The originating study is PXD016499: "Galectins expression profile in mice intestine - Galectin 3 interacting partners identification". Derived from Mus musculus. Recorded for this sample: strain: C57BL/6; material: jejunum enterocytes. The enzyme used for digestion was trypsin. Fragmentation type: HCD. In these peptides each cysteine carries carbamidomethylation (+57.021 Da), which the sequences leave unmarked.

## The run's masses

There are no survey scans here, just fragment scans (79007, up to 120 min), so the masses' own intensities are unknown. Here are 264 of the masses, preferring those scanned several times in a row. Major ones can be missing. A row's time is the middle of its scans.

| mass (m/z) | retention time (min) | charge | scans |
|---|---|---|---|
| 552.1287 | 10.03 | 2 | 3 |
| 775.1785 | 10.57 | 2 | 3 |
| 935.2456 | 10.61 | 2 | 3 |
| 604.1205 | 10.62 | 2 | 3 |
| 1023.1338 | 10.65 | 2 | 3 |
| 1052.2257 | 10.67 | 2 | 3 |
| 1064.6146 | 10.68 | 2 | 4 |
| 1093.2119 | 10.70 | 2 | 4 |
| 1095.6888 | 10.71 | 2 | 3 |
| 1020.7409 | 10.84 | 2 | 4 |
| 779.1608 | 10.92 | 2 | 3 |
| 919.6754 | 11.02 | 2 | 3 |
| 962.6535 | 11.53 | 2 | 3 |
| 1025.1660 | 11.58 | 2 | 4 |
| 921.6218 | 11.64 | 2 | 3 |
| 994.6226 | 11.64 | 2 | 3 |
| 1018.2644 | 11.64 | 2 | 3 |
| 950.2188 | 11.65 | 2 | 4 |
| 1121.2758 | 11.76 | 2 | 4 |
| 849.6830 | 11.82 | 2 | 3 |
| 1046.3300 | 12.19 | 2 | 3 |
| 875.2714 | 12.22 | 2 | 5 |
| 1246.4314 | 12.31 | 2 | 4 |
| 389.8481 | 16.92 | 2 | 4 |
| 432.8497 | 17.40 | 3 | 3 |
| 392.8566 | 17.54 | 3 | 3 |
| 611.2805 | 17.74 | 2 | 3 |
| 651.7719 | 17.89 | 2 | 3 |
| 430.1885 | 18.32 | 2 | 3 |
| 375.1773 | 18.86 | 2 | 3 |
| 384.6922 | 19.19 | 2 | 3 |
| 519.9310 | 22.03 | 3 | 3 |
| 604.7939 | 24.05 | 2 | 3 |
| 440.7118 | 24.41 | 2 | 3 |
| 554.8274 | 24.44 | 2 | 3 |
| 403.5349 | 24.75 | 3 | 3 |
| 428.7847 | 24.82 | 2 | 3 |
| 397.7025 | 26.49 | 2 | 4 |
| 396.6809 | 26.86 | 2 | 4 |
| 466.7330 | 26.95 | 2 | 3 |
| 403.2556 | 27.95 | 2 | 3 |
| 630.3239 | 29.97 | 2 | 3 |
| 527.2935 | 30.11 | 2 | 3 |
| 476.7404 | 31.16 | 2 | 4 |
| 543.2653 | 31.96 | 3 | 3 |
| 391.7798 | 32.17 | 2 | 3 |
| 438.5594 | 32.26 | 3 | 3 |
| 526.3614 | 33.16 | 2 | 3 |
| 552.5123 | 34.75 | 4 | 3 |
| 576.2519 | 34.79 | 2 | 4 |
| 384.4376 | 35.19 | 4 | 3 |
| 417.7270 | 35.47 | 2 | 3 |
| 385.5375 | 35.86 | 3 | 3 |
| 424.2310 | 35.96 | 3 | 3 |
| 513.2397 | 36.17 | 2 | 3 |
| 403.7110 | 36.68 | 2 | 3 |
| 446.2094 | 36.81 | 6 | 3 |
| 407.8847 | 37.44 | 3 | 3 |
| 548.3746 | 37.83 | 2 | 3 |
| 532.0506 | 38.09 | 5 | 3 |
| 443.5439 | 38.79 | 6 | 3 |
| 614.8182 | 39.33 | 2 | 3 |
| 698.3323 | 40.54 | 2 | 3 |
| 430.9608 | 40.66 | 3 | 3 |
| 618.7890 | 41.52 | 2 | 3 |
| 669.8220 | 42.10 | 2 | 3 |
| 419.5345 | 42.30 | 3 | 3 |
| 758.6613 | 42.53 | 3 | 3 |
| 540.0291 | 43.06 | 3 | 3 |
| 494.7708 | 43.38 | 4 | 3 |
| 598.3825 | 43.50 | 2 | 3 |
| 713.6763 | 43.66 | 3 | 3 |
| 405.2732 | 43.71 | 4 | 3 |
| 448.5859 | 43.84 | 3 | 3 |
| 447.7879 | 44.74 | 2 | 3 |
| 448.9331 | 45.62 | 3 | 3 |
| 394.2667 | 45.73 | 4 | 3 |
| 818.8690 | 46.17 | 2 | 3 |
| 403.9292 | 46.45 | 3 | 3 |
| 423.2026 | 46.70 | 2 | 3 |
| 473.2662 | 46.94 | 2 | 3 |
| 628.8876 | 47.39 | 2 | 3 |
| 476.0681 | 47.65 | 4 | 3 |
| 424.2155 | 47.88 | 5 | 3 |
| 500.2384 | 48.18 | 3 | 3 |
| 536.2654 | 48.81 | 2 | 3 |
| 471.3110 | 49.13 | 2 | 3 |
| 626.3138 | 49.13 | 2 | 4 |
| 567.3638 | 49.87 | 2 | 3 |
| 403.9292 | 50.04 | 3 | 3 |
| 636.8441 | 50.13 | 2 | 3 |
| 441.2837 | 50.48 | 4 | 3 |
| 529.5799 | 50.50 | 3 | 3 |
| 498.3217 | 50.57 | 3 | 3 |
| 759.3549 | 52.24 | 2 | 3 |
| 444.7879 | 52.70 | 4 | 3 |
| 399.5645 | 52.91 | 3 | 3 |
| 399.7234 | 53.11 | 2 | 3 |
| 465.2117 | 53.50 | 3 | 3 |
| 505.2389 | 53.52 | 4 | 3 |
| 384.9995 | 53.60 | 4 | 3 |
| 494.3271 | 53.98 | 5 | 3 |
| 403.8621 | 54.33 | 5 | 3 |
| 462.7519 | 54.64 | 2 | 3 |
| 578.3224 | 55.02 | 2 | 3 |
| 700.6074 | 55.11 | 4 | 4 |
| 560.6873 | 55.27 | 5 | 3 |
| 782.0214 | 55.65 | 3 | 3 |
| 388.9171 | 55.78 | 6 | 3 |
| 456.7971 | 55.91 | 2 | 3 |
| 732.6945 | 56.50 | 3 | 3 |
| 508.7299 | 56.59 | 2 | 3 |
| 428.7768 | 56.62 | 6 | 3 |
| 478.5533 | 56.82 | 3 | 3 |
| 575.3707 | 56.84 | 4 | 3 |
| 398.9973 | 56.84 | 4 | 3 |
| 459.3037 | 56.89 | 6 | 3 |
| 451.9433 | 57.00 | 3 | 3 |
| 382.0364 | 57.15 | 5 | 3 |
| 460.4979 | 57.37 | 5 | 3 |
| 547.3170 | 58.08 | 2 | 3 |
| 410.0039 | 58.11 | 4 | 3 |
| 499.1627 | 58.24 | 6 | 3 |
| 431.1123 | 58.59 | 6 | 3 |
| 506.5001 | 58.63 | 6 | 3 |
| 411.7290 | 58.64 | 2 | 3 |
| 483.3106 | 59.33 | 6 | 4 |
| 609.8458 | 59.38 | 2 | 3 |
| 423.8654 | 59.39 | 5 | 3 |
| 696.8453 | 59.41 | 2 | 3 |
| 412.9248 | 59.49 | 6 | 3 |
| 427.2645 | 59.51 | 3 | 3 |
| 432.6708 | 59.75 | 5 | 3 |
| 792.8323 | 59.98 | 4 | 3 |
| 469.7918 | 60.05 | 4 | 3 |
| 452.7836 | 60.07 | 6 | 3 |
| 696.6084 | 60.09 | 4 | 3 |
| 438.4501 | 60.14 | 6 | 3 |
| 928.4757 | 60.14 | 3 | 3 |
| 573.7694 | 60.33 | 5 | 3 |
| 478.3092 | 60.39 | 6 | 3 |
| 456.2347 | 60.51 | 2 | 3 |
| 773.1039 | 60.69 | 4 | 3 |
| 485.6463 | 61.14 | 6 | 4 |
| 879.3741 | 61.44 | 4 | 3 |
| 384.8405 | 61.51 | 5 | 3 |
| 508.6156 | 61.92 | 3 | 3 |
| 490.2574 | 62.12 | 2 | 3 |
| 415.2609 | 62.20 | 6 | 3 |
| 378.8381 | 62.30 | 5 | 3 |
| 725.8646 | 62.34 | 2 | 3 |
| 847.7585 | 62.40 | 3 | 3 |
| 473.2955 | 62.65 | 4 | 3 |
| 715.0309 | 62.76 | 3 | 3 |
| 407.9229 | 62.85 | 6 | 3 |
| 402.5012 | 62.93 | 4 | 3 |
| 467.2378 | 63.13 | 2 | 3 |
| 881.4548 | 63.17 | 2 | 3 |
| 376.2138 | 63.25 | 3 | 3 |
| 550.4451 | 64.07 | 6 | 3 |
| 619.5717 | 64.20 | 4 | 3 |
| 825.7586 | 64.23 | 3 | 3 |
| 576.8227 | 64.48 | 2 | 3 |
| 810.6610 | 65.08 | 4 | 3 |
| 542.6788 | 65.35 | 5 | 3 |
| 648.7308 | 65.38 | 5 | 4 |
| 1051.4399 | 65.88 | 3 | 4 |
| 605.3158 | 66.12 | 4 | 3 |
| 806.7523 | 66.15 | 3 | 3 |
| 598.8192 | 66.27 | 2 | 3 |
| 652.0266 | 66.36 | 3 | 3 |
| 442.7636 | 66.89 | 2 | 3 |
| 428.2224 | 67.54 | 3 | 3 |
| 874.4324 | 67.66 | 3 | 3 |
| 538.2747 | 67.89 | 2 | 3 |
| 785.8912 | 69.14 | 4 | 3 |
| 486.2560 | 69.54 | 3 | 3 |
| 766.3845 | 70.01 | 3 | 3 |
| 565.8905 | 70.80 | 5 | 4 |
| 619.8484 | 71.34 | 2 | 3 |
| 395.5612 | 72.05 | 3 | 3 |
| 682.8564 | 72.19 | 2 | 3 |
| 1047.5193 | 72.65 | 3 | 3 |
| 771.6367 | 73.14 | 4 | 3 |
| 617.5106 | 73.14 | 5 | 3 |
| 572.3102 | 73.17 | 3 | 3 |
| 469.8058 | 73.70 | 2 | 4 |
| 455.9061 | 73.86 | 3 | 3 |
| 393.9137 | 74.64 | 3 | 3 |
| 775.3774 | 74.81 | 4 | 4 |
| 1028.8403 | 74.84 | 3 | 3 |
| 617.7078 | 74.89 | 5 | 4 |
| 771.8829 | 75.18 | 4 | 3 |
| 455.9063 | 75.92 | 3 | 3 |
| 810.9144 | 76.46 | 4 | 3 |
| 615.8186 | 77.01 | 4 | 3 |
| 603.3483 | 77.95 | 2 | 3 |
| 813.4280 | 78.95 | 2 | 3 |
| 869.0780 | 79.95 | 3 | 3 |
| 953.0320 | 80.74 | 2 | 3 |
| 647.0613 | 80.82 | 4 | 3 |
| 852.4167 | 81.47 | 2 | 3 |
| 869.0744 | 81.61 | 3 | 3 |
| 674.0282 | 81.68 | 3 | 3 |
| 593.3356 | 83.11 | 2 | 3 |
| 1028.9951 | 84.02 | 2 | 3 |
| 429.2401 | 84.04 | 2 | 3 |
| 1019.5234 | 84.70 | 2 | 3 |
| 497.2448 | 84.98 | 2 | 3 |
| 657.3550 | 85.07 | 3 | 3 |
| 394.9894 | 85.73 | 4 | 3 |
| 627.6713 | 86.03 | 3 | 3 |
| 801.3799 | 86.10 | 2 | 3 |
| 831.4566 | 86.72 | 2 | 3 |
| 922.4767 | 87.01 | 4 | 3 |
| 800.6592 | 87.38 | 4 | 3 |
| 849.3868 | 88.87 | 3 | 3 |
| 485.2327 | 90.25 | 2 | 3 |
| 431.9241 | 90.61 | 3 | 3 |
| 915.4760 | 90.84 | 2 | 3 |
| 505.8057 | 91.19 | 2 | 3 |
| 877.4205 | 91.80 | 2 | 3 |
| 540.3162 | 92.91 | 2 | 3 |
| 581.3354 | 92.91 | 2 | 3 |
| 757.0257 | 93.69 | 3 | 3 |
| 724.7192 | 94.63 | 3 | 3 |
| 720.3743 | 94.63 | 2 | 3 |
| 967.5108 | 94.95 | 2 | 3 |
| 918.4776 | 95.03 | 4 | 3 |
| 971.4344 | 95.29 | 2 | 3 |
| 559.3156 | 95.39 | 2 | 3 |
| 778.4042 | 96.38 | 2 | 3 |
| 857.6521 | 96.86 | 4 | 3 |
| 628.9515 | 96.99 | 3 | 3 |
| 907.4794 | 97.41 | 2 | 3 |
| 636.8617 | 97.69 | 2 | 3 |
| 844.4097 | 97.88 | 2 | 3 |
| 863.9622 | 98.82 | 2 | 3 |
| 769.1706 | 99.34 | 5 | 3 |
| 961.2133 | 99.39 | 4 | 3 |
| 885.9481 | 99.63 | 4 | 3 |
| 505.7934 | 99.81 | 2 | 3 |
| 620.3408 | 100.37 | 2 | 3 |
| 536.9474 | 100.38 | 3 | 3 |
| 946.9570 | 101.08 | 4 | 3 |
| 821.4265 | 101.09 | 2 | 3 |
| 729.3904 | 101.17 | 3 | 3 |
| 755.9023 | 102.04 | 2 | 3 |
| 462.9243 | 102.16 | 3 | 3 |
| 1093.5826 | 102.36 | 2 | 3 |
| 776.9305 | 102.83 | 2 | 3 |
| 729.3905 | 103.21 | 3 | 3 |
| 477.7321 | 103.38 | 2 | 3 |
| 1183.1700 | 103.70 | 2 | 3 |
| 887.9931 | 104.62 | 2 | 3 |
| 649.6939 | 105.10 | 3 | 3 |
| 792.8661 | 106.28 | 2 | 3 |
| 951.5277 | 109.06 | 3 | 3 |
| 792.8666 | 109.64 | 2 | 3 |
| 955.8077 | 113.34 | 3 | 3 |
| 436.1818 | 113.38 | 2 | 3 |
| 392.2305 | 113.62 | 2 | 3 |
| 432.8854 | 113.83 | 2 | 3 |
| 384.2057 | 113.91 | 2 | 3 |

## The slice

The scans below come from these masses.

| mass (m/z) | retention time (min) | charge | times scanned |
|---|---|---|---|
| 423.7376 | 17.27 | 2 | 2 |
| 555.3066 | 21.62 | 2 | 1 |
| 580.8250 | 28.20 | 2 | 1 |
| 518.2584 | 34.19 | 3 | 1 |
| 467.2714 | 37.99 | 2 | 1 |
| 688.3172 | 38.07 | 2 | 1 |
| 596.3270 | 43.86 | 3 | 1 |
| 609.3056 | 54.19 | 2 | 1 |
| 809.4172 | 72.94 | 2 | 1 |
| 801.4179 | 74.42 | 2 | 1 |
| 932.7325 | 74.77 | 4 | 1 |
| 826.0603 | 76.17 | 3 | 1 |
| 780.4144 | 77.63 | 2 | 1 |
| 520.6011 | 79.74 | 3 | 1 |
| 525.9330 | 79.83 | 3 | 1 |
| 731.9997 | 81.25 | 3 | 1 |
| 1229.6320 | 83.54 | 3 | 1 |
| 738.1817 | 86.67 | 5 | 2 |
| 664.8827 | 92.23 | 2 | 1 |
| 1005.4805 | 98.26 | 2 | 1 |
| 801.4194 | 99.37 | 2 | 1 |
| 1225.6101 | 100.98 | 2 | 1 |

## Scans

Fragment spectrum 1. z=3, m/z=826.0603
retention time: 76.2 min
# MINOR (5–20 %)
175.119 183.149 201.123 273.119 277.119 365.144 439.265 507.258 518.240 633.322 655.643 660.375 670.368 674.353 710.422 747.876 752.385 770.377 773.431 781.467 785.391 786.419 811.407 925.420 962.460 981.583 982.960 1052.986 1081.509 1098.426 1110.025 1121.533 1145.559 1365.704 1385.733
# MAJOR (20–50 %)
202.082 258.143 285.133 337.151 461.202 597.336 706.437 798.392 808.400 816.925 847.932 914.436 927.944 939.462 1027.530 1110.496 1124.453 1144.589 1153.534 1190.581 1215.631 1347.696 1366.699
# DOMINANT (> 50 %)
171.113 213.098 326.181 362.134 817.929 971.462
Labelled peaks:
- 213.098: y2+
- 326.181: y3+
- 439.265: y4+
- 597.336: y6+
- 710.422: y7+
- 781.467: y8+
- 981.583: y10+
- 1347.696: y14+
- 674.353: y14++
- 747.876: y15++
- 798.392: y16++
- 847.932: y17++
- 927.944: y18++
- 971.462: y19++
- 1052.986: y20++
- 1081.509: y21++
- 1110.025: y22++
- 1153.534: y23++
- 171.113: b2+
- 258.143: b3+
- 1215.631: y12-H2O+
- 939.462: y19-CH4SO++
- 962.460: y19-H2O++
- 1121.533: y23-CH4SO++
- 201.123: internal VT
- 202.082: internal SGG
- 365.144: internal SGGY
Top candidate: AVSGGYSCVTM(+15.99)GGDHSLAIGTIIGH
Posterior probability: 99%
Alternative assignments: none found

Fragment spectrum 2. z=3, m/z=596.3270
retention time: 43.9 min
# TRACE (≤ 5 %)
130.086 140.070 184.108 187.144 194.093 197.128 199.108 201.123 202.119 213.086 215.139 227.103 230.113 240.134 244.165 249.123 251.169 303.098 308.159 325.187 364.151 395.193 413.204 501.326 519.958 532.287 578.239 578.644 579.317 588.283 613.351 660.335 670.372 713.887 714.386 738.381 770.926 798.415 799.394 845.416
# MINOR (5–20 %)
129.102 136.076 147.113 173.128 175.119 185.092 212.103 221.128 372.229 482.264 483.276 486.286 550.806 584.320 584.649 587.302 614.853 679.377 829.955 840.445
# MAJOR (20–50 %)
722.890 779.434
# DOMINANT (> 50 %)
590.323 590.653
Labelled peaks:
- 175.119: y1+
- 501.326: y4+
- 251.169: y4++
- 372.229: y6++
- 486.286: y8++
- 550.806: y9++
- 614.853: y10++
- 679.377: y11++
- 722.890: y12++
- 482.264: y12+++
- 779.434: y13++
- 519.958: y13+++
- 829.955: y14++
- 230.113: b2+
- 670.372: y11-H2O++
- 713.887: y12-H2O++
- 770.926: y13-NH3++
- 212.103: b2-H2O+
- 213.086: b2-NH3+
- 325.187: b3-H2O+
- 413.204: b4-NH3+
- 202.119: a2+
- 590.323: precursor-H2O+++
- 590.653: precursor-NH3+++
- 173.128: internal IS-CO
- 187.144: internal TI-CO
- 197.128: internal TI-H2O
- 201.123: internal IS
- 215.139: internal TI
- 714.386: y12-H2O++ 13C
Top candidate: QTISEKEVELEGIRR
Posterior probability: 99%
Alternative assignments: none found

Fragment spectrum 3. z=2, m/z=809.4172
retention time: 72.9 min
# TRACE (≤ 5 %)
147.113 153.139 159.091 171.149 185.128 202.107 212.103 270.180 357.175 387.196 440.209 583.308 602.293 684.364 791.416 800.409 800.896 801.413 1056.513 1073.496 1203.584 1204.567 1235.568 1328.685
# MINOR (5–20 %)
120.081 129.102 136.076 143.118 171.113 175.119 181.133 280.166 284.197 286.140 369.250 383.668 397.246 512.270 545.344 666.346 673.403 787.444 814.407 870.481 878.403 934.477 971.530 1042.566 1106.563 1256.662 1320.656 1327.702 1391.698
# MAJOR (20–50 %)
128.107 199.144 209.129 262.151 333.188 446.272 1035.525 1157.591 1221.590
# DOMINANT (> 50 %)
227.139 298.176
Labelled peaks:
- 175.119: y1+
- 262.151: y2+
- 333.188: y3+
- 446.272: y4+
- 545.344: y5+
- 673.403: y6+
- 787.444: y7+
- 934.477: y8+
- 1035.525: y9+
- 1106.563: y10+
- 1221.590: y11+
- 1320.656: y12+
- 1391.698: y13+
- 227.139: b2+
- 298.176: b3+
- 397.246: b4+
- 512.270: b5+
- 583.308: b6+
- 1073.496: b10+
- 870.481: y8-CH4SO+
- 971.530: y9-CH4SO+
- 1042.566: y10-CH4SO+
- 1157.591: y11-CH4SO+
- 1203.584: y11-H2O+
- 1204.567: y11-NH3+
- 602.293: y11-H2O++
- 1256.662: y12-CH4SO+
- 1327.702: y13-CH4SO+
- 209.129: b2-H2O+
- 280.166: b3-H2O+
- 666.346: b7-H2O+
- 128.107: a1+
- 199.144: a2+
- 270.180: a3+
- 369.250: a4+
- 800.409: precursor-H2O++
- 800.896: precursor-NH3++
- 143.118: internal AV-CO
- 171.113: internal AV
- 185.128: internal LA
- 284.197: internal VLA
- 286.140: internal AVD
- 357.175: internal AAVD
Top candidate: (+42.01)-LAAVDATM(+15.99)NQVLASR
Posterior probability: 85%
Alternative assignments: none found

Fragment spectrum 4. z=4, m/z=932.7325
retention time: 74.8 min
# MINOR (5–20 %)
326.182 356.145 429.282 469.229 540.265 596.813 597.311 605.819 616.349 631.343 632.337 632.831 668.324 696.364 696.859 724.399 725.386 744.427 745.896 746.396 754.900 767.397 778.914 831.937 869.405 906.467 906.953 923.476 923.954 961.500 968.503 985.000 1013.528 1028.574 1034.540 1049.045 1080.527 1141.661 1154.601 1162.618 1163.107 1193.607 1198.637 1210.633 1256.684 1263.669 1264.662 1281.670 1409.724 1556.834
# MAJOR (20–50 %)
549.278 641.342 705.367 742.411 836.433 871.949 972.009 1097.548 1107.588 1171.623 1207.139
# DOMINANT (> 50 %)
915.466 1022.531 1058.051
Labelled peaks:
- 745.896: y13++
- 1171.623: y33+++
- 742.411: b7+
- 968.503: b9+
- 1097.548: b10+
- 549.278: b10++
- 1210.633: b11+
- 605.819: b11++
- 1281.670: b12+
- 641.342: b12++
- 1409.724: b13+
- 705.367: b13++
- 754.900: b14++
- 429.282: y4-CH4SO+
- 631.343: y6-CH4SO+
- 744.427: y7-CH4SO+
- 1028.574: y10-CH4SO+
- 1141.661: y11-CH4SO+
- 1256.684: y12-CH4SO+
- 915.466: y17-H2O++
- 326.182: b3-H2O+
- 724.399: b7-H2O+
- 725.386: b7-NH3+
- 1080.527: b10-NH3+
- 540.265: b10-H2O++
- 1193.607: b11-NH3+
- 596.813: b11-H2O++
- 597.311: b11-NH3++
- 1263.669: b12-H2O+
- 632.337: b12-H2O++
- 632.831: b12-NH3++
- 696.364: b13-H2O++
- 696.859: b13-NH3++
- 746.396: b14-NH3++
- 356.145: internal PEE
- 469.229: internal PEEI
- 668.324: internal PEEIAQ
Top candidate: QSKPVTTPEEIAQVATISANGDK(+42.01)DIGNIISDAM(+15.99)KK
Posterior probability: 15%
Alternative assignments: QSKPVTTPEEIAQVATISANGDKDIGNIISDAM(+15.99)K(+42.01)K - 15%
Positional isomers that this scan does not fully resolve.

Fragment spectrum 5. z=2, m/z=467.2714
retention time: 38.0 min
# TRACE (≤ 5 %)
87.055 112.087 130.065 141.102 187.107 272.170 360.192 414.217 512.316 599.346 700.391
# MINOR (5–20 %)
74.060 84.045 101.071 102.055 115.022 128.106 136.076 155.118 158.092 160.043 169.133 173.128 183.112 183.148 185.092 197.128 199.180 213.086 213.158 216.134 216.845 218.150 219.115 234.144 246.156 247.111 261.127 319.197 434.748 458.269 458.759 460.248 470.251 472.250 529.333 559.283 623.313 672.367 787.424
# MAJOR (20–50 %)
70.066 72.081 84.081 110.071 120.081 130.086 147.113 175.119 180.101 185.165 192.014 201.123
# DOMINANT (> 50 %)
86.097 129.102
Labelled peaks:
- 147.113: y1+
- 234.144: y2+
- 512.316: b4+
- 599.346: b5+
- 700.391: b6+
- 787.424: b7+
- 129.102: y1-H2O+
- 130.086: y1-NH3+
- 216.134: y2-H2O+
- 458.269: precursor-H2O++
- 458.759: precursor-NH3++
- 74.060: imm. T
- 84.081: imm. K-NH3
- 86.097: imm. L/I
- 112.087: imm. R-NH3
Top candidate: (+42.01)-RLSLSTSK
Posterior probability: 70%
Alternative assignments: none found

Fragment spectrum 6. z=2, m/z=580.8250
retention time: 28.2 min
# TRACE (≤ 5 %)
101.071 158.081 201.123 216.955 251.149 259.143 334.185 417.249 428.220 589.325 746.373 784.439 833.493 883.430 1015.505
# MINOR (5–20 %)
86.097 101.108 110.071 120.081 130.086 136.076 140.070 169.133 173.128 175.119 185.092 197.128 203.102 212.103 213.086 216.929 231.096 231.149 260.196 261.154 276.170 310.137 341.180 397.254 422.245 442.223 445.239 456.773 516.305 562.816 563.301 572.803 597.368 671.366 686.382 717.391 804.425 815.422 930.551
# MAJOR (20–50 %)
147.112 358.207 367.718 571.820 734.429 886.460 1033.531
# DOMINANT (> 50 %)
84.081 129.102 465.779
Labelled peaks:
- 147.112: y1+
- 260.196: y2+
- 397.254: y3+
- 597.368: y5+
- 734.429: y6+
- 367.718: y6++
- 833.493: y7+
- 417.249: y7++
- 930.551: y8+
- 465.779: y8++
- 516.305: y9++
- 231.096: b2+
- 129.102: y1-H2O+
- 130.086: y1-NH3+
- 456.773: y8-H2O++
- 213.086: b2-H2O+
- 310.137: b3-H2O+
- 746.373: b7-H2O+
- 883.430: b8-H2O+
- 442.223: b8-H2O++
- 203.102: a2+
- 571.820: precursor-H2O++
- 169.133: internal PV-CO
- 173.128: internal SL-CO
- 197.128: internal PV
- 201.123: internal SL
- 251.149: internal LH
- 334.185: internal PVH
- 84.081: imm. K-NH3
- 86.097: imm. L/I
- 101.108: imm. K
- 110.071: imm. H
Top candidate: ETPVHSLHLK
Posterior probability: 99%
Alternative assignments: none found
Another precursor seems to contribute: KFAELQSPNK, charge 2, m/z 581.32; its peaks: y2+ 261.154, b2+ 276.170, y3+ 358.207, y4+ 445.239, y6+ 686.382, b6+ 717.391, b7+ 804.425, y7+ 815.422, y8+ 886.460, y9+ 1033.531

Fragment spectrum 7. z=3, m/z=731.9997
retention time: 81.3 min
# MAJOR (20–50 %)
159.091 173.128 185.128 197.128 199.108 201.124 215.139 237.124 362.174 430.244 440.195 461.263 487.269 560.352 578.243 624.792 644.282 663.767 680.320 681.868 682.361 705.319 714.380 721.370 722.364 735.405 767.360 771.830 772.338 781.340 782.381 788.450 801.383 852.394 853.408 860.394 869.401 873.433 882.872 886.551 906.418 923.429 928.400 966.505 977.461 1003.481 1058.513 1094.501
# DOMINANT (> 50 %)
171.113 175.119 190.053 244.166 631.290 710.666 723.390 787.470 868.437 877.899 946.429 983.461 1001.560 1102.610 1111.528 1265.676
Labelled peaks:
- 430.244: y3+
- 487.269: y4+
- 721.370: y6+
- 868.437: y7+
- 983.461: y8+
- 1111.528: y9+
- 624.792: y10++
- 877.899: y15++
- 946.429: y16++
- 631.290: y16+++
- 190.053: b1+
- 440.195: b3+
- 644.282: b5+
- 772.338: b6+
- 882.872: b15++
- 1094.501: y9-NH3+
- 928.400: b8-H2O+
- 771.830: b13-H2O++
- 710.666: precursor-CH4SO+++
- 159.091: imm. W
Top candidate: (+42.01)-M(+15.99)IHGFQSSHQDFSFGPWK
Posterior probability: 99%
Alternative assignments: none found

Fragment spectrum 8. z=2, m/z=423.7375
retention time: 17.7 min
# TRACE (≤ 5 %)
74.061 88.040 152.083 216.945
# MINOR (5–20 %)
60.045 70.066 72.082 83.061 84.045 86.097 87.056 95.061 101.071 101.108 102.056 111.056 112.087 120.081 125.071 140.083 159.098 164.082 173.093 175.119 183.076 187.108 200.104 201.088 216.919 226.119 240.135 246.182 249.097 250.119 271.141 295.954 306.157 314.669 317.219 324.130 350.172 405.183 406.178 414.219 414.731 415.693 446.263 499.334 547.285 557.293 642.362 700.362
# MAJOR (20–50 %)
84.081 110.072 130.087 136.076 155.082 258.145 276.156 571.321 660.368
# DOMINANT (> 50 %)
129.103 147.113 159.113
Labelled peaks:
- 147.113: y1+
- 276.156: y2+
- 547.285: y4+
- 660.368: y5+
- 187.108: b2+
- 571.321: b5+
- 700.362: b6+
- 129.103: y1-H2O+
- 130.087: y1-NH3+
- 258.145: y2-H2O+
- 642.362: y5-H2O+
- 60.045: a1+
- 159.113: a2+
- 414.731: precursor-H2O++
- 72.082: imm. V
- 84.045: imm. E-H2O
- 84.081: imm. K-NH3
- 86.097: imm. L/I
- 88.040: imm. D
- 101.108: imm. K
- 102.056: imm. E
- 112.087: imm. R-NH3
Top candidate: SVLRDEK
Posterior probability: 95%
Alternative assignments: none found

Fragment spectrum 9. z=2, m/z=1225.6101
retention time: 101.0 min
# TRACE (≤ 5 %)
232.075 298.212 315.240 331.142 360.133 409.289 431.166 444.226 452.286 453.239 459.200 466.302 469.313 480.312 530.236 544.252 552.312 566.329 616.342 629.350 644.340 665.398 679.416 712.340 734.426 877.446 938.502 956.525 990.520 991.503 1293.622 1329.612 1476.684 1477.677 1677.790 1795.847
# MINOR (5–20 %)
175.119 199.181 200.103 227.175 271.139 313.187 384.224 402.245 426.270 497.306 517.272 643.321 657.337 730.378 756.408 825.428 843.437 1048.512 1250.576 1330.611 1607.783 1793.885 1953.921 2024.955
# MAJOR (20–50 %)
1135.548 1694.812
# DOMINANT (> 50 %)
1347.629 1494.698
Labelled peaks:
- 175.119: y1+
- 402.245: y3+
- 517.272: y4+
- 616.342: y5+
- 730.378: y6+
- 877.446: y7+
- 991.503: y8+
- 1048.512: y9+
- 1135.548: y10+
- 1250.576: y11+
- 1347.629: y12+
- 1494.698: y13+
- 1607.783: y14+
- 1694.812: y15+
- 1793.885: y16+
- 1953.921: y17+
- 2024.955: y18+
- 227.175: b2+
- 298.212: b3+
- 426.270: b4+
- 497.306: b5+
- 657.337: b6+
- 756.408: b7+
- 843.437: b8+
- 956.525: b9+
- 1329.612: y12-H2O+
- 1330.611: y12-NH3+
- 1476.684: y13-H2O+
- 1477.677: y13-NH3+
- 1677.790: y15-NH3+
- 825.428: b8-H2O+
- 938.502: b9-H2O+
- 199.181: a2+
- 469.313: a5+
- 200.103: internal AQ
- 232.075: internal AC
- 271.139: internal AQA
- 313.187: internal IAQ
- 331.142: internal ACV
- 360.133: internal QAC
- 384.224: internal IAQA
- 459.200: internal QACV
Top candidate: LIAQACVSIFPDSGNFNVDNIR
Posterior probability: 99%
Alternative assignments: none found

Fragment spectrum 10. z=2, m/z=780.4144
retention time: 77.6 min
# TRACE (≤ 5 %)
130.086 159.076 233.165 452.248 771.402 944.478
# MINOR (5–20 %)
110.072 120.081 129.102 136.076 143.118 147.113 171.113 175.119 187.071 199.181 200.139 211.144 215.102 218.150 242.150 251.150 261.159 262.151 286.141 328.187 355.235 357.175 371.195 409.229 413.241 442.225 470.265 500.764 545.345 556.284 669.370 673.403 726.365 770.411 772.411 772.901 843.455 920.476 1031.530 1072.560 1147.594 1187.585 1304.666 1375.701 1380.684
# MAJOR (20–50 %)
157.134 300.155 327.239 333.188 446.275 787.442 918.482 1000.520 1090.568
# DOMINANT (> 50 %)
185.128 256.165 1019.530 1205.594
Compared with scan 3, the neutral mass is about 58.01 Da lighter. Recurring here: scan 3's y1+, y2+, y3+, y4+, y5+, y6+ and y7+.
Labelled peaks:
- 175.119: y1+
- 262.151: y2+
- 333.188: y3+
- 446.275: y4+
- 545.345: y5+
- 673.403: y6+
- 787.442: y7+
- 918.482: y8+
- 1019.530: y9+
- 1090.568: y10+
- 1205.594: y11+
- 1304.666: y12+
- 1375.701: y13+
- 185.128: b2+
- 256.165: b3+
- 355.235: b4+
- 470.265: b5+
- 770.411: y7-NH3+
- 1072.560: y10-H2O+
- 1187.585: y11-H2O+
- 452.248: b5-H2O+
- 157.134: a2+
- 327.239: a4+
- 771.402: precursor-H2O++
- 143.118: internal AV-CO
- 159.076: internal AS
- 171.113: internal AV
- 187.071: internal DA
- 215.102: internal VD
- 242.150: internal AAV
- 286.141: internal AVD
- 357.175: internal AAVD
Top candidate: LAAVDATMNQVLASR
Posterior probability: 99%
Alternative assignments: none found

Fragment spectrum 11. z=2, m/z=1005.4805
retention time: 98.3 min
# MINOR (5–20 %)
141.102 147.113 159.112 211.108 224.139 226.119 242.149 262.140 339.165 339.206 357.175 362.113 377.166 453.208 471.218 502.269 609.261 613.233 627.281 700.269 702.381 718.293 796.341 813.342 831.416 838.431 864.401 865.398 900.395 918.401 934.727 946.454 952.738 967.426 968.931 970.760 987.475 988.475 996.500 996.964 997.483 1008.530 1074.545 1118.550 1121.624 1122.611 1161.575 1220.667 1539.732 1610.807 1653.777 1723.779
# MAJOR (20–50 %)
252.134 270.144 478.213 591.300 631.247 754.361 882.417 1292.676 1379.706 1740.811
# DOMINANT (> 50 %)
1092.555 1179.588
Labelled peaks:
- 147.113: y1+
- 262.140: y2+
- 377.166: y3+
- 478.213: y4+
- 591.300: y5+
- 754.361: y6+
- 882.417: y7+
- 1092.555: y9+
- 1179.588: y10+
- 1292.676: y11+
- 1379.706: y12+
- 1539.732: y13+
- 1653.777: y14+
- 1740.811: y15+
- 270.144: b2+
- 357.175: b3+
- 471.218: b4+
- 631.247: b5+
- 918.401: b8+
- 864.401: y7-H2O+
- 865.398: y7-NH3+
- 1074.545: y9-H2O+
- 1161.575: y10-H2O+
- 1723.779: y15-NH3+
- 252.134: b2-H2O+
- 339.165: b3-H2O+
- 453.208: b4-H2O+
- 613.233: b5-H2O+
- 700.269: b6-H2O+
- 900.395: b8-H2O+
- 242.149: a2+
- 996.964: precursor-NH3++
- 362.113: internal SNC
- 502.269: internal PIQY
Top candidate: (+42.01)-VQSNCSLSPIQYLTDDK
Posterior probability: 75%
Alternative assignments: none found

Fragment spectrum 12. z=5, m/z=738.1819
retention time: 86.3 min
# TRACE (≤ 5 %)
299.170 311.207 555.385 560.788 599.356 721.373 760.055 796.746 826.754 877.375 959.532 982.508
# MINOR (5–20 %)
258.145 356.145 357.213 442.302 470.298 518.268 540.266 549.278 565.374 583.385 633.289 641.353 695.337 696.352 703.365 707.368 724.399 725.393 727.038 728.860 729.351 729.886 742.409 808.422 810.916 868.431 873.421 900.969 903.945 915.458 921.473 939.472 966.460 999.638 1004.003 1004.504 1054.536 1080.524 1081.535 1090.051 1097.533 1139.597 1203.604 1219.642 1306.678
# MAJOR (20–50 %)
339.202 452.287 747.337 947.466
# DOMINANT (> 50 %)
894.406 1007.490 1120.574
Labelled peaks:
- 695.337: y6+
- 808.422: y7+
- 810.916: y15++
- 868.431: y16++
- 903.945: y17++
- 947.466: y18++
- 1004.003: y19++
- 1054.536: y20++
- 703.365: y20+++
- 1090.051: y21++
- 727.038: y21+++
- 1139.597: y22++
- 760.055: y22+++
- 1203.604: y23++
- 982.508: y28+++
- 641.353: b6+
- 742.409: b7+
- 1097.533: b10+
- 549.278: b10++
- 1081.535: y21-NH3++
- 724.399: b7-H2O+
- 725.393: b7-NH3+
- 1080.524: b10-NH3+
- 540.266: b10-H2O++
- 696.352: b13-H2O++
- 299.170: internal AQV
- 356.145: internal PEE
- 357.213: internal KDI
- 1004.504: y19++ 13C
Top candidate: QSKPVTTPEEIAQVATISAN(+0.98)GDKDIGNIISDAM(+15.99)KK
Posterior probability: 90%
Alternative assignments: none found

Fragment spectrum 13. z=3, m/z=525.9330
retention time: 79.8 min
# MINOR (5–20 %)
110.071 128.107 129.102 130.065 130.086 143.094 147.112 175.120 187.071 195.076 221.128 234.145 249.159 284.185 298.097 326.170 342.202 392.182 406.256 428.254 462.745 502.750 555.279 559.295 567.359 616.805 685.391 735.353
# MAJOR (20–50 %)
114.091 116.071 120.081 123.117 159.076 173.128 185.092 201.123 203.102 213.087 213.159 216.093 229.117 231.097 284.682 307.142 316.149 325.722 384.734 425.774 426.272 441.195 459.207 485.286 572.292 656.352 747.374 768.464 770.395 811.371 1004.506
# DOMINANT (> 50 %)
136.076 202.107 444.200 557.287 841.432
Labelled peaks:
- 147.112: y1+
- 307.142: y2+
- 444.200: y3+
- 557.287: y4+
- 656.352: y5+
- 770.395: y6+
- 841.432: y7+
- 502.750: y8++
- 559.295: y9++
- 616.805: y10++
- 231.097: b2+
- 459.207: b4+
- 572.292: b5+
- 735.353: b6+
- 129.102: y1-H2O+
- 130.086: y1-NH3+
- 213.087: b2-H2O+
- 326.170: b3-H2O+
- 441.195: b4-H2O+
- 116.071: a1+
- 203.102: a2+
- 173.128: internal SL-CO
- 201.123: internal SL
- 213.159: internal VI
- 229.117: internal LD
- 298.097: internal HC
- 316.149: internal SLD
- 342.202: internal LDL
- 392.182: internal DLY
- 110.071: imm. H
- 136.076: imm. Y
Top candidate: (+42.01)-TSLDLYANVIHCK
Posterior probability: 90%
Alternative assignments: none found

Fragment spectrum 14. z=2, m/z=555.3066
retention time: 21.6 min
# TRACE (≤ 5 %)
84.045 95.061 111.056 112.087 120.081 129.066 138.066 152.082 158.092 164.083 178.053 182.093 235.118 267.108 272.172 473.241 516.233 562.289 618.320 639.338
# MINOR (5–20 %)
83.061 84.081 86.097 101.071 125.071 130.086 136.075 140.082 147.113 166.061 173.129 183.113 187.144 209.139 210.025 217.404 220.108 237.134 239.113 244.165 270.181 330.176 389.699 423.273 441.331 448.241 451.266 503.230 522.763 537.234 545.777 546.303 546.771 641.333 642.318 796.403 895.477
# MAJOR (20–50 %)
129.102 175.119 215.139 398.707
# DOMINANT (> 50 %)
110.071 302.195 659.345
Labelled peaks:
- 175.119: y1+
- 562.289: y5+
- 659.345: y6+
- 330.176: y6++
- 796.403: y7+
- 398.707: y7++
- 895.477: y8+
- 448.241: y8++
- 215.139: b2+
- 451.266: b4+
- 158.092: y1-NH3+
- 641.333: y6-H2O+
- 642.318: y6-NH3+
- 389.699: y7-H2O++
- 187.144: a2+
- 423.273: a4+
- 546.303: precursor-H2O++
- 209.139: internal VH-CO
- 235.118: internal HP
- 237.134: internal VH
- 84.045: imm. Q-NH3
- 86.097: imm. L/I
- 101.071: imm. Q
- 110.071: imm. H
- 112.087: imm. R-NH3
Top candidate: TLVHPTTGQR
Posterior probability: 99%
Alternative assignments: none found

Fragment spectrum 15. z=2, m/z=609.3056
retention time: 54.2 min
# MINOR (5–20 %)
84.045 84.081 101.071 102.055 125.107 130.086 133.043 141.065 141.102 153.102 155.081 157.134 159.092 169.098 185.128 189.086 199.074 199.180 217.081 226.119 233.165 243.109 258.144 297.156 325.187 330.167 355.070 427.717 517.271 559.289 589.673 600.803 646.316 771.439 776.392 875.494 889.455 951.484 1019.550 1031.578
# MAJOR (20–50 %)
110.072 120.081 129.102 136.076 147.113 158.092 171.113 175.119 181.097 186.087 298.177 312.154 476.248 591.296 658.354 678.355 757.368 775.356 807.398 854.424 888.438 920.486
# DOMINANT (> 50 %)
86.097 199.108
Labelled peaks:
- 175.119: y1+
- 517.271: y4+
- 646.316: y5+
- 775.356: y6+
- 888.438: y7+
- 217.081: b2+
- 330.167: b3+
- 158.092: y1-NH3+
- 312.154: b3-H2O+
- 189.086: a2+
- 84.045: imm. E-H2O
- 86.097: imm. L/I
- 102.055: imm. E
Top candidate: DTLLEENEVR
Posterior probability: 99%
Alternative assignments: none found

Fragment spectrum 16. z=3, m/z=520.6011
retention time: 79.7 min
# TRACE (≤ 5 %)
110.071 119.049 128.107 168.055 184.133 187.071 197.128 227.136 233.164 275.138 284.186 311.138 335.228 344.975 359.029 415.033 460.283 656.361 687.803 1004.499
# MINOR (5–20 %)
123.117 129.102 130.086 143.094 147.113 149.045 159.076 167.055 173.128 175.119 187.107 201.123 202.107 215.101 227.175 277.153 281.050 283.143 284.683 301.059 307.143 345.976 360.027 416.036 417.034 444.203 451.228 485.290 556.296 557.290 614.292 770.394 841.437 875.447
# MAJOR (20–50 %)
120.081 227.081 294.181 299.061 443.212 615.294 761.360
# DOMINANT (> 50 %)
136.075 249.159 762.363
Compared with scan 13, this peptide measures about 16.00 Da lighter. Shared peaks include that scan's y1+, y2+, y3+, y4+, y5+, y6+ and y7+. Shifted by that mass: scan 13's b2+ to 215.101, b4+ to 443.212, b5+ to 556.296.
Labelled peaks:
- 147.113: y1+
- 307.143: y2+
- 444.203: y3+
- 557.290: y4+
- 656.361: y5+
- 770.394: y6+
- 841.437: y7+
- 1004.499: y8+
- 215.101: b2+
- 443.212: b4+
- 556.296: b5+
- 129.102: y1-H2O+
- 130.086: y1-NH3+
- 187.107: a2+
- 110.071: imm. H
- 136.075: imm. Y
Top candidate: (+26.02)-TSLDLYANVIHCK
Posterior probability: 90%
Alternative assignments: none found

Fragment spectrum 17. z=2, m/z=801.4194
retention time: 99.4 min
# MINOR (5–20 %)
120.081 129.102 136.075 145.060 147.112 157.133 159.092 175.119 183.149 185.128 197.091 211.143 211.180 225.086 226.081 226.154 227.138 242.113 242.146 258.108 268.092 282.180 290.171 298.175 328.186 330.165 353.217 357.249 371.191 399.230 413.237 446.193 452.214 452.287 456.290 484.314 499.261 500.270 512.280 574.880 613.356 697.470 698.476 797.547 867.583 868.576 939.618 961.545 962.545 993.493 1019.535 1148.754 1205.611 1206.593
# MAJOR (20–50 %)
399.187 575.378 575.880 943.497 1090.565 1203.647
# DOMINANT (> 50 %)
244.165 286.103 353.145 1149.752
Labelled peaks:
- 175.119: y1+
- 1019.535: y9+
- 1090.565: y10+
- 227.138: b2+
- 298.175: b3+
Top candidate: (+42.01)-LAAVDATMNQVLASR
Posterior probability: 30%
Alternative assignments: none found

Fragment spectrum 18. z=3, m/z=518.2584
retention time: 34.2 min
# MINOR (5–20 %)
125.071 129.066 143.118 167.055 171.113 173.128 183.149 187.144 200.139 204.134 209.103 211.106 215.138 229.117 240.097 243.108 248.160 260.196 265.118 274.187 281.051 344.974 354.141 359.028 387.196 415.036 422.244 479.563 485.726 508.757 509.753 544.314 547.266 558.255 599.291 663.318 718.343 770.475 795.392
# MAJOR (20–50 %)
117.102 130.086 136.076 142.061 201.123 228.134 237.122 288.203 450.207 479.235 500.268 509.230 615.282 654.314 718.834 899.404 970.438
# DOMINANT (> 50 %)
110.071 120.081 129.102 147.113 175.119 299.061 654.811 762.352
Labelled peaks:
- 175.119: y1+
- 387.196: y3+
- 558.255: y5+
- 615.282: y6+
- 762.352: y7+
- 899.404: y8+
- 450.207: y8++
- 970.438: y9+
- 485.726: y9++
- 599.291: y11++
- 663.318: y12++
- 228.134: b2+
- 654.314: y12-H2O++
- 654.811: y12-NH3++
- 718.343: y13-H2O++
- 718.834: y13-NH3++
- 211.106: b2-NH3+
- 200.139: a2+
- 209.103: internal AH
- 243.108: internal QN
- 110.071: imm. H
- 120.081: imm. F
Top candidate: VQQNIAHFGGNPDR
Posterior probability: 99%
Alternative assignments: none found

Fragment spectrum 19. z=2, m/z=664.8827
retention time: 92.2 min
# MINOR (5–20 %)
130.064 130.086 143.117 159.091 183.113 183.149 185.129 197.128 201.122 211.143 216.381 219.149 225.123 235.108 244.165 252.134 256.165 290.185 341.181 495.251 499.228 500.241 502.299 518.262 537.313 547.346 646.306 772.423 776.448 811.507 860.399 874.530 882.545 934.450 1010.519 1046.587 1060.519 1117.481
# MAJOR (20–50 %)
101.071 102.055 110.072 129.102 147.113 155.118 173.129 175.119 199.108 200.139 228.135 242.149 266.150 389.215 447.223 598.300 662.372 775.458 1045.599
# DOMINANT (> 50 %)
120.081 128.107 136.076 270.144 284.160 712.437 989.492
Labelled peaks:
- 147.113: y1+
- 389.215: y3+
- 502.299: y4+
- 712.437: y6+
- 811.507: y7+
- 882.545: y8+
- 1045.599: y9+
- 284.160: b2+
- 447.223: b3+
- 518.262: b4+
- 129.102: y1-H2O+
- 130.086: y1-NH3+
- 266.150: b2-H2O+
- 128.107: a1+
- 256.165: a2+
- 101.071: imm. Q
- 136.076: imm. Y
Top candidate: (+42.01)-LQYAVPIINQK
Posterior probability: 85%
Alternative assignments: none found

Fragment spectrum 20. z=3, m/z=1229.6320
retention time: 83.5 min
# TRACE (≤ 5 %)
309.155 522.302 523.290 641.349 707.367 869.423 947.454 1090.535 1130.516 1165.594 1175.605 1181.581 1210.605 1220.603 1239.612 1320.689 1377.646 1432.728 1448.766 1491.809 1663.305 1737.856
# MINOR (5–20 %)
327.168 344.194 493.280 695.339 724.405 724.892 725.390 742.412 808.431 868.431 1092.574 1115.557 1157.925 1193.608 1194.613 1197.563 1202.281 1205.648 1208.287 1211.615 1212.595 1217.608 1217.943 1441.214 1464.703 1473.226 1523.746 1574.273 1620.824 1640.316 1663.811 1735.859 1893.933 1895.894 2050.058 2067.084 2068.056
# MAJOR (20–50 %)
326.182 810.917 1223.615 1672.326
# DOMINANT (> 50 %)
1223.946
The same neutral mass as scan 12, at another charge, but 3 min earlier. Shared peaks include that scan's b7+, y6+, y7+, y15++, y16++ and y18++.
Labelled peaks:
- 493.280: y4+
- 695.339: y6+
- 808.431: y7+
- 1092.574: y10+
- 1205.648: y11+
- 1320.689: y12+
- 1448.766: y13+
- 724.892: y13++
- 1620.824: y15+
- 810.917: y15++
- 1735.859: y16+
- 868.431: y16++
- 1893.933: y18+
- 947.454: y18++
- 1473.226: y28++
- 1523.746: y29++
- 1574.273: y30++
- 1672.326: y32++
- 344.194: b3+
- 742.412: b7+
- 641.349: b12++
- 2067.084: b20+
- 1194.613: y23-H2O++
- 1464.703: y28-NH3++
- 1663.811: y32-NH3++
- 326.182: b3-H2O+
- 327.168: b3-NH3+
- 522.302: b5-H2O+
- 523.290: b5-NH3+
- 724.405: b7-H2O+
- 725.390: b7-NH3+
- 1193.608: b11-NH3+
- 2050.058: b20-NH3+
- 1175.605: b23-NH3++
- 1223.615: precursor-H2O+++
- 1223.946: precursor-NH3+++
Top candidate: QSKPVTTPEEIAQVATISAN(+0.98)GDKDIGNIISDAM(+15.99)KK
Posterior probability: 90%
Alternative assignments: none found

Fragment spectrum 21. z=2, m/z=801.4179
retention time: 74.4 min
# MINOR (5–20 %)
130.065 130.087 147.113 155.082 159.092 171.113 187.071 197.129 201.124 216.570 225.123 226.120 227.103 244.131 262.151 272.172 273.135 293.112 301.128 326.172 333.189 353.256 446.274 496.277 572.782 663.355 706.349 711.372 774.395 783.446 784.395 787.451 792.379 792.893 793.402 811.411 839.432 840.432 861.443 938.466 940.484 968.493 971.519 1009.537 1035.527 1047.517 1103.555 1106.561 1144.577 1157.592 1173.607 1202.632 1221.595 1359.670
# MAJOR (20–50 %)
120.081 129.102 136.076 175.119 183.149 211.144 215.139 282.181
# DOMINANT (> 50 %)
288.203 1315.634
Against scan 3, this peptide measures about 16.00 Da lighter. Recurring here: scan 3's y1+, y2+, y3+, y4+, y7+, y9+, y10+ and y11+. Moved by the same mass: that scan's b2+ to 211.144, b3+ to 282.181, b5+ to 496.277.
Labelled peaks:
- 175.119: y1+
- 262.151: y2+
- 333.189: y3+
- 446.274: y4+
- 787.451: y7+
- 1035.527: y9+
- 1106.561: y10+
- 1221.595: y11+
- 211.144: b2+
- 282.181: b3+
- 496.277: b5+
- 1157.592: y11-CH4SO+
- 183.149: a2+
Top candidate: (+26.02)-LAAVDATM(+15.99)NQVLASR
Posterior probability: 85%
Alternative assignments: none found

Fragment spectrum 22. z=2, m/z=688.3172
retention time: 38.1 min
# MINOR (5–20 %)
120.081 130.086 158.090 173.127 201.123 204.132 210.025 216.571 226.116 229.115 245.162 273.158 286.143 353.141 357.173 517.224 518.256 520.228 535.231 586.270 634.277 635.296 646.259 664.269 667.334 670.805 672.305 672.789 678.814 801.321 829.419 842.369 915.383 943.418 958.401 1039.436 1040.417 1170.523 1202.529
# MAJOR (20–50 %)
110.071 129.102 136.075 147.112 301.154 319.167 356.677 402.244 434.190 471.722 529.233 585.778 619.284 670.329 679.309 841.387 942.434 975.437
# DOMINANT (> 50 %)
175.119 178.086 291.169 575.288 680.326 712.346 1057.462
Labelled peaks:
- 175.119: y1+
- 575.288: y6+
- 712.346: y7+
- 356.677: y7++
- 841.387: y8+
- 942.434: y9+
- 471.722: y9++
- 1057.462: y10+
- 529.233: y10++
- 585.778: y11++
- 319.167: b2+
- 434.190: b3+
- 915.383: b8+
- 158.090: y1-NH3+
- 520.228: y10-H2O++
- 301.154: b2-H2O+
- 517.224: b4-H2O+
- 178.086: a1+
- 291.169: a2+
- 679.309: precursor-H2O++
- 201.123: internal ID-CO
- 229.115: internal ID
- 110.071: imm. H
- 136.075: imm. Y
Top candidate: (+42.01)-YIDTEHGGSQAR
Posterior probability: 75%
Alternative assignments: none found

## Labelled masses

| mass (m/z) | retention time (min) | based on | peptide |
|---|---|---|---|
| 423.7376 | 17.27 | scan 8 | SVLRDEK |
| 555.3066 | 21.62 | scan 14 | TLVHPTTGQR |
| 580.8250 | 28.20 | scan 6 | ETPVHSLHLK |
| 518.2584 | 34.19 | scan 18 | VQQNIAHFGGNPDR |
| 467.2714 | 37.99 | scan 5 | (+42.01)-RLSLSTSK (uncertain) |
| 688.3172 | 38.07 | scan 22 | (+42.01)-YIDTEHGGSQAR (uncertain) |
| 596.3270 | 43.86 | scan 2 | QTISEKEVELEGIRR |
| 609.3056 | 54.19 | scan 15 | DTLLEENEVR |
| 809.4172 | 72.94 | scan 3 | (+42.01)-LAAVDATM(+15.99)NQVLASR |
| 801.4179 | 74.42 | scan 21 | (+26.02)-LAAVDATM(+15.99)NQVLASR |
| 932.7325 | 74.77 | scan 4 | QSKPVTTPEEIAQVATISANGDK(+42.01)DIGNIISDAM(+15.99)KK (only a guess) |
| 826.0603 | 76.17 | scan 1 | AVSGGYSCVTM(+15.99)GGDHSLAIGTIIGH |
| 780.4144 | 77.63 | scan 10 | LAAVDATMNQVLASR |
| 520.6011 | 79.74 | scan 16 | (+26.02)-TSLDLYANVIHCK |
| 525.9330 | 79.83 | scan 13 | (+42.01)-TSLDLYANVIHCK |
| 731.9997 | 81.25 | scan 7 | (+42.01)-M(+15.99)IHGFQSSHQDFSFGPWK |
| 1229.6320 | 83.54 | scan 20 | QSKPVTTPEEIAQVATISAN(+0.98)GDKDIGNIISDAM(+15.99)KK |
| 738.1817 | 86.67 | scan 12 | QSKPVTTPEEIAQVATISAN(+0.98)GDKDIGNIISDAM(+15.99)KK |
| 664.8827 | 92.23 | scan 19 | (+42.01)-LQYAVPIINQK |
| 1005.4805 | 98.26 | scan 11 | (+42.01)-VQSNCSLSPIQYLTDDK (uncertain) |
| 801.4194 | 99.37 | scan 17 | (+42.01)-LAAVDATMNQVLASR (only a guess) |
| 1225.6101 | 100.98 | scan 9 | LIAQACVSIFPDSGNFNVDNIR |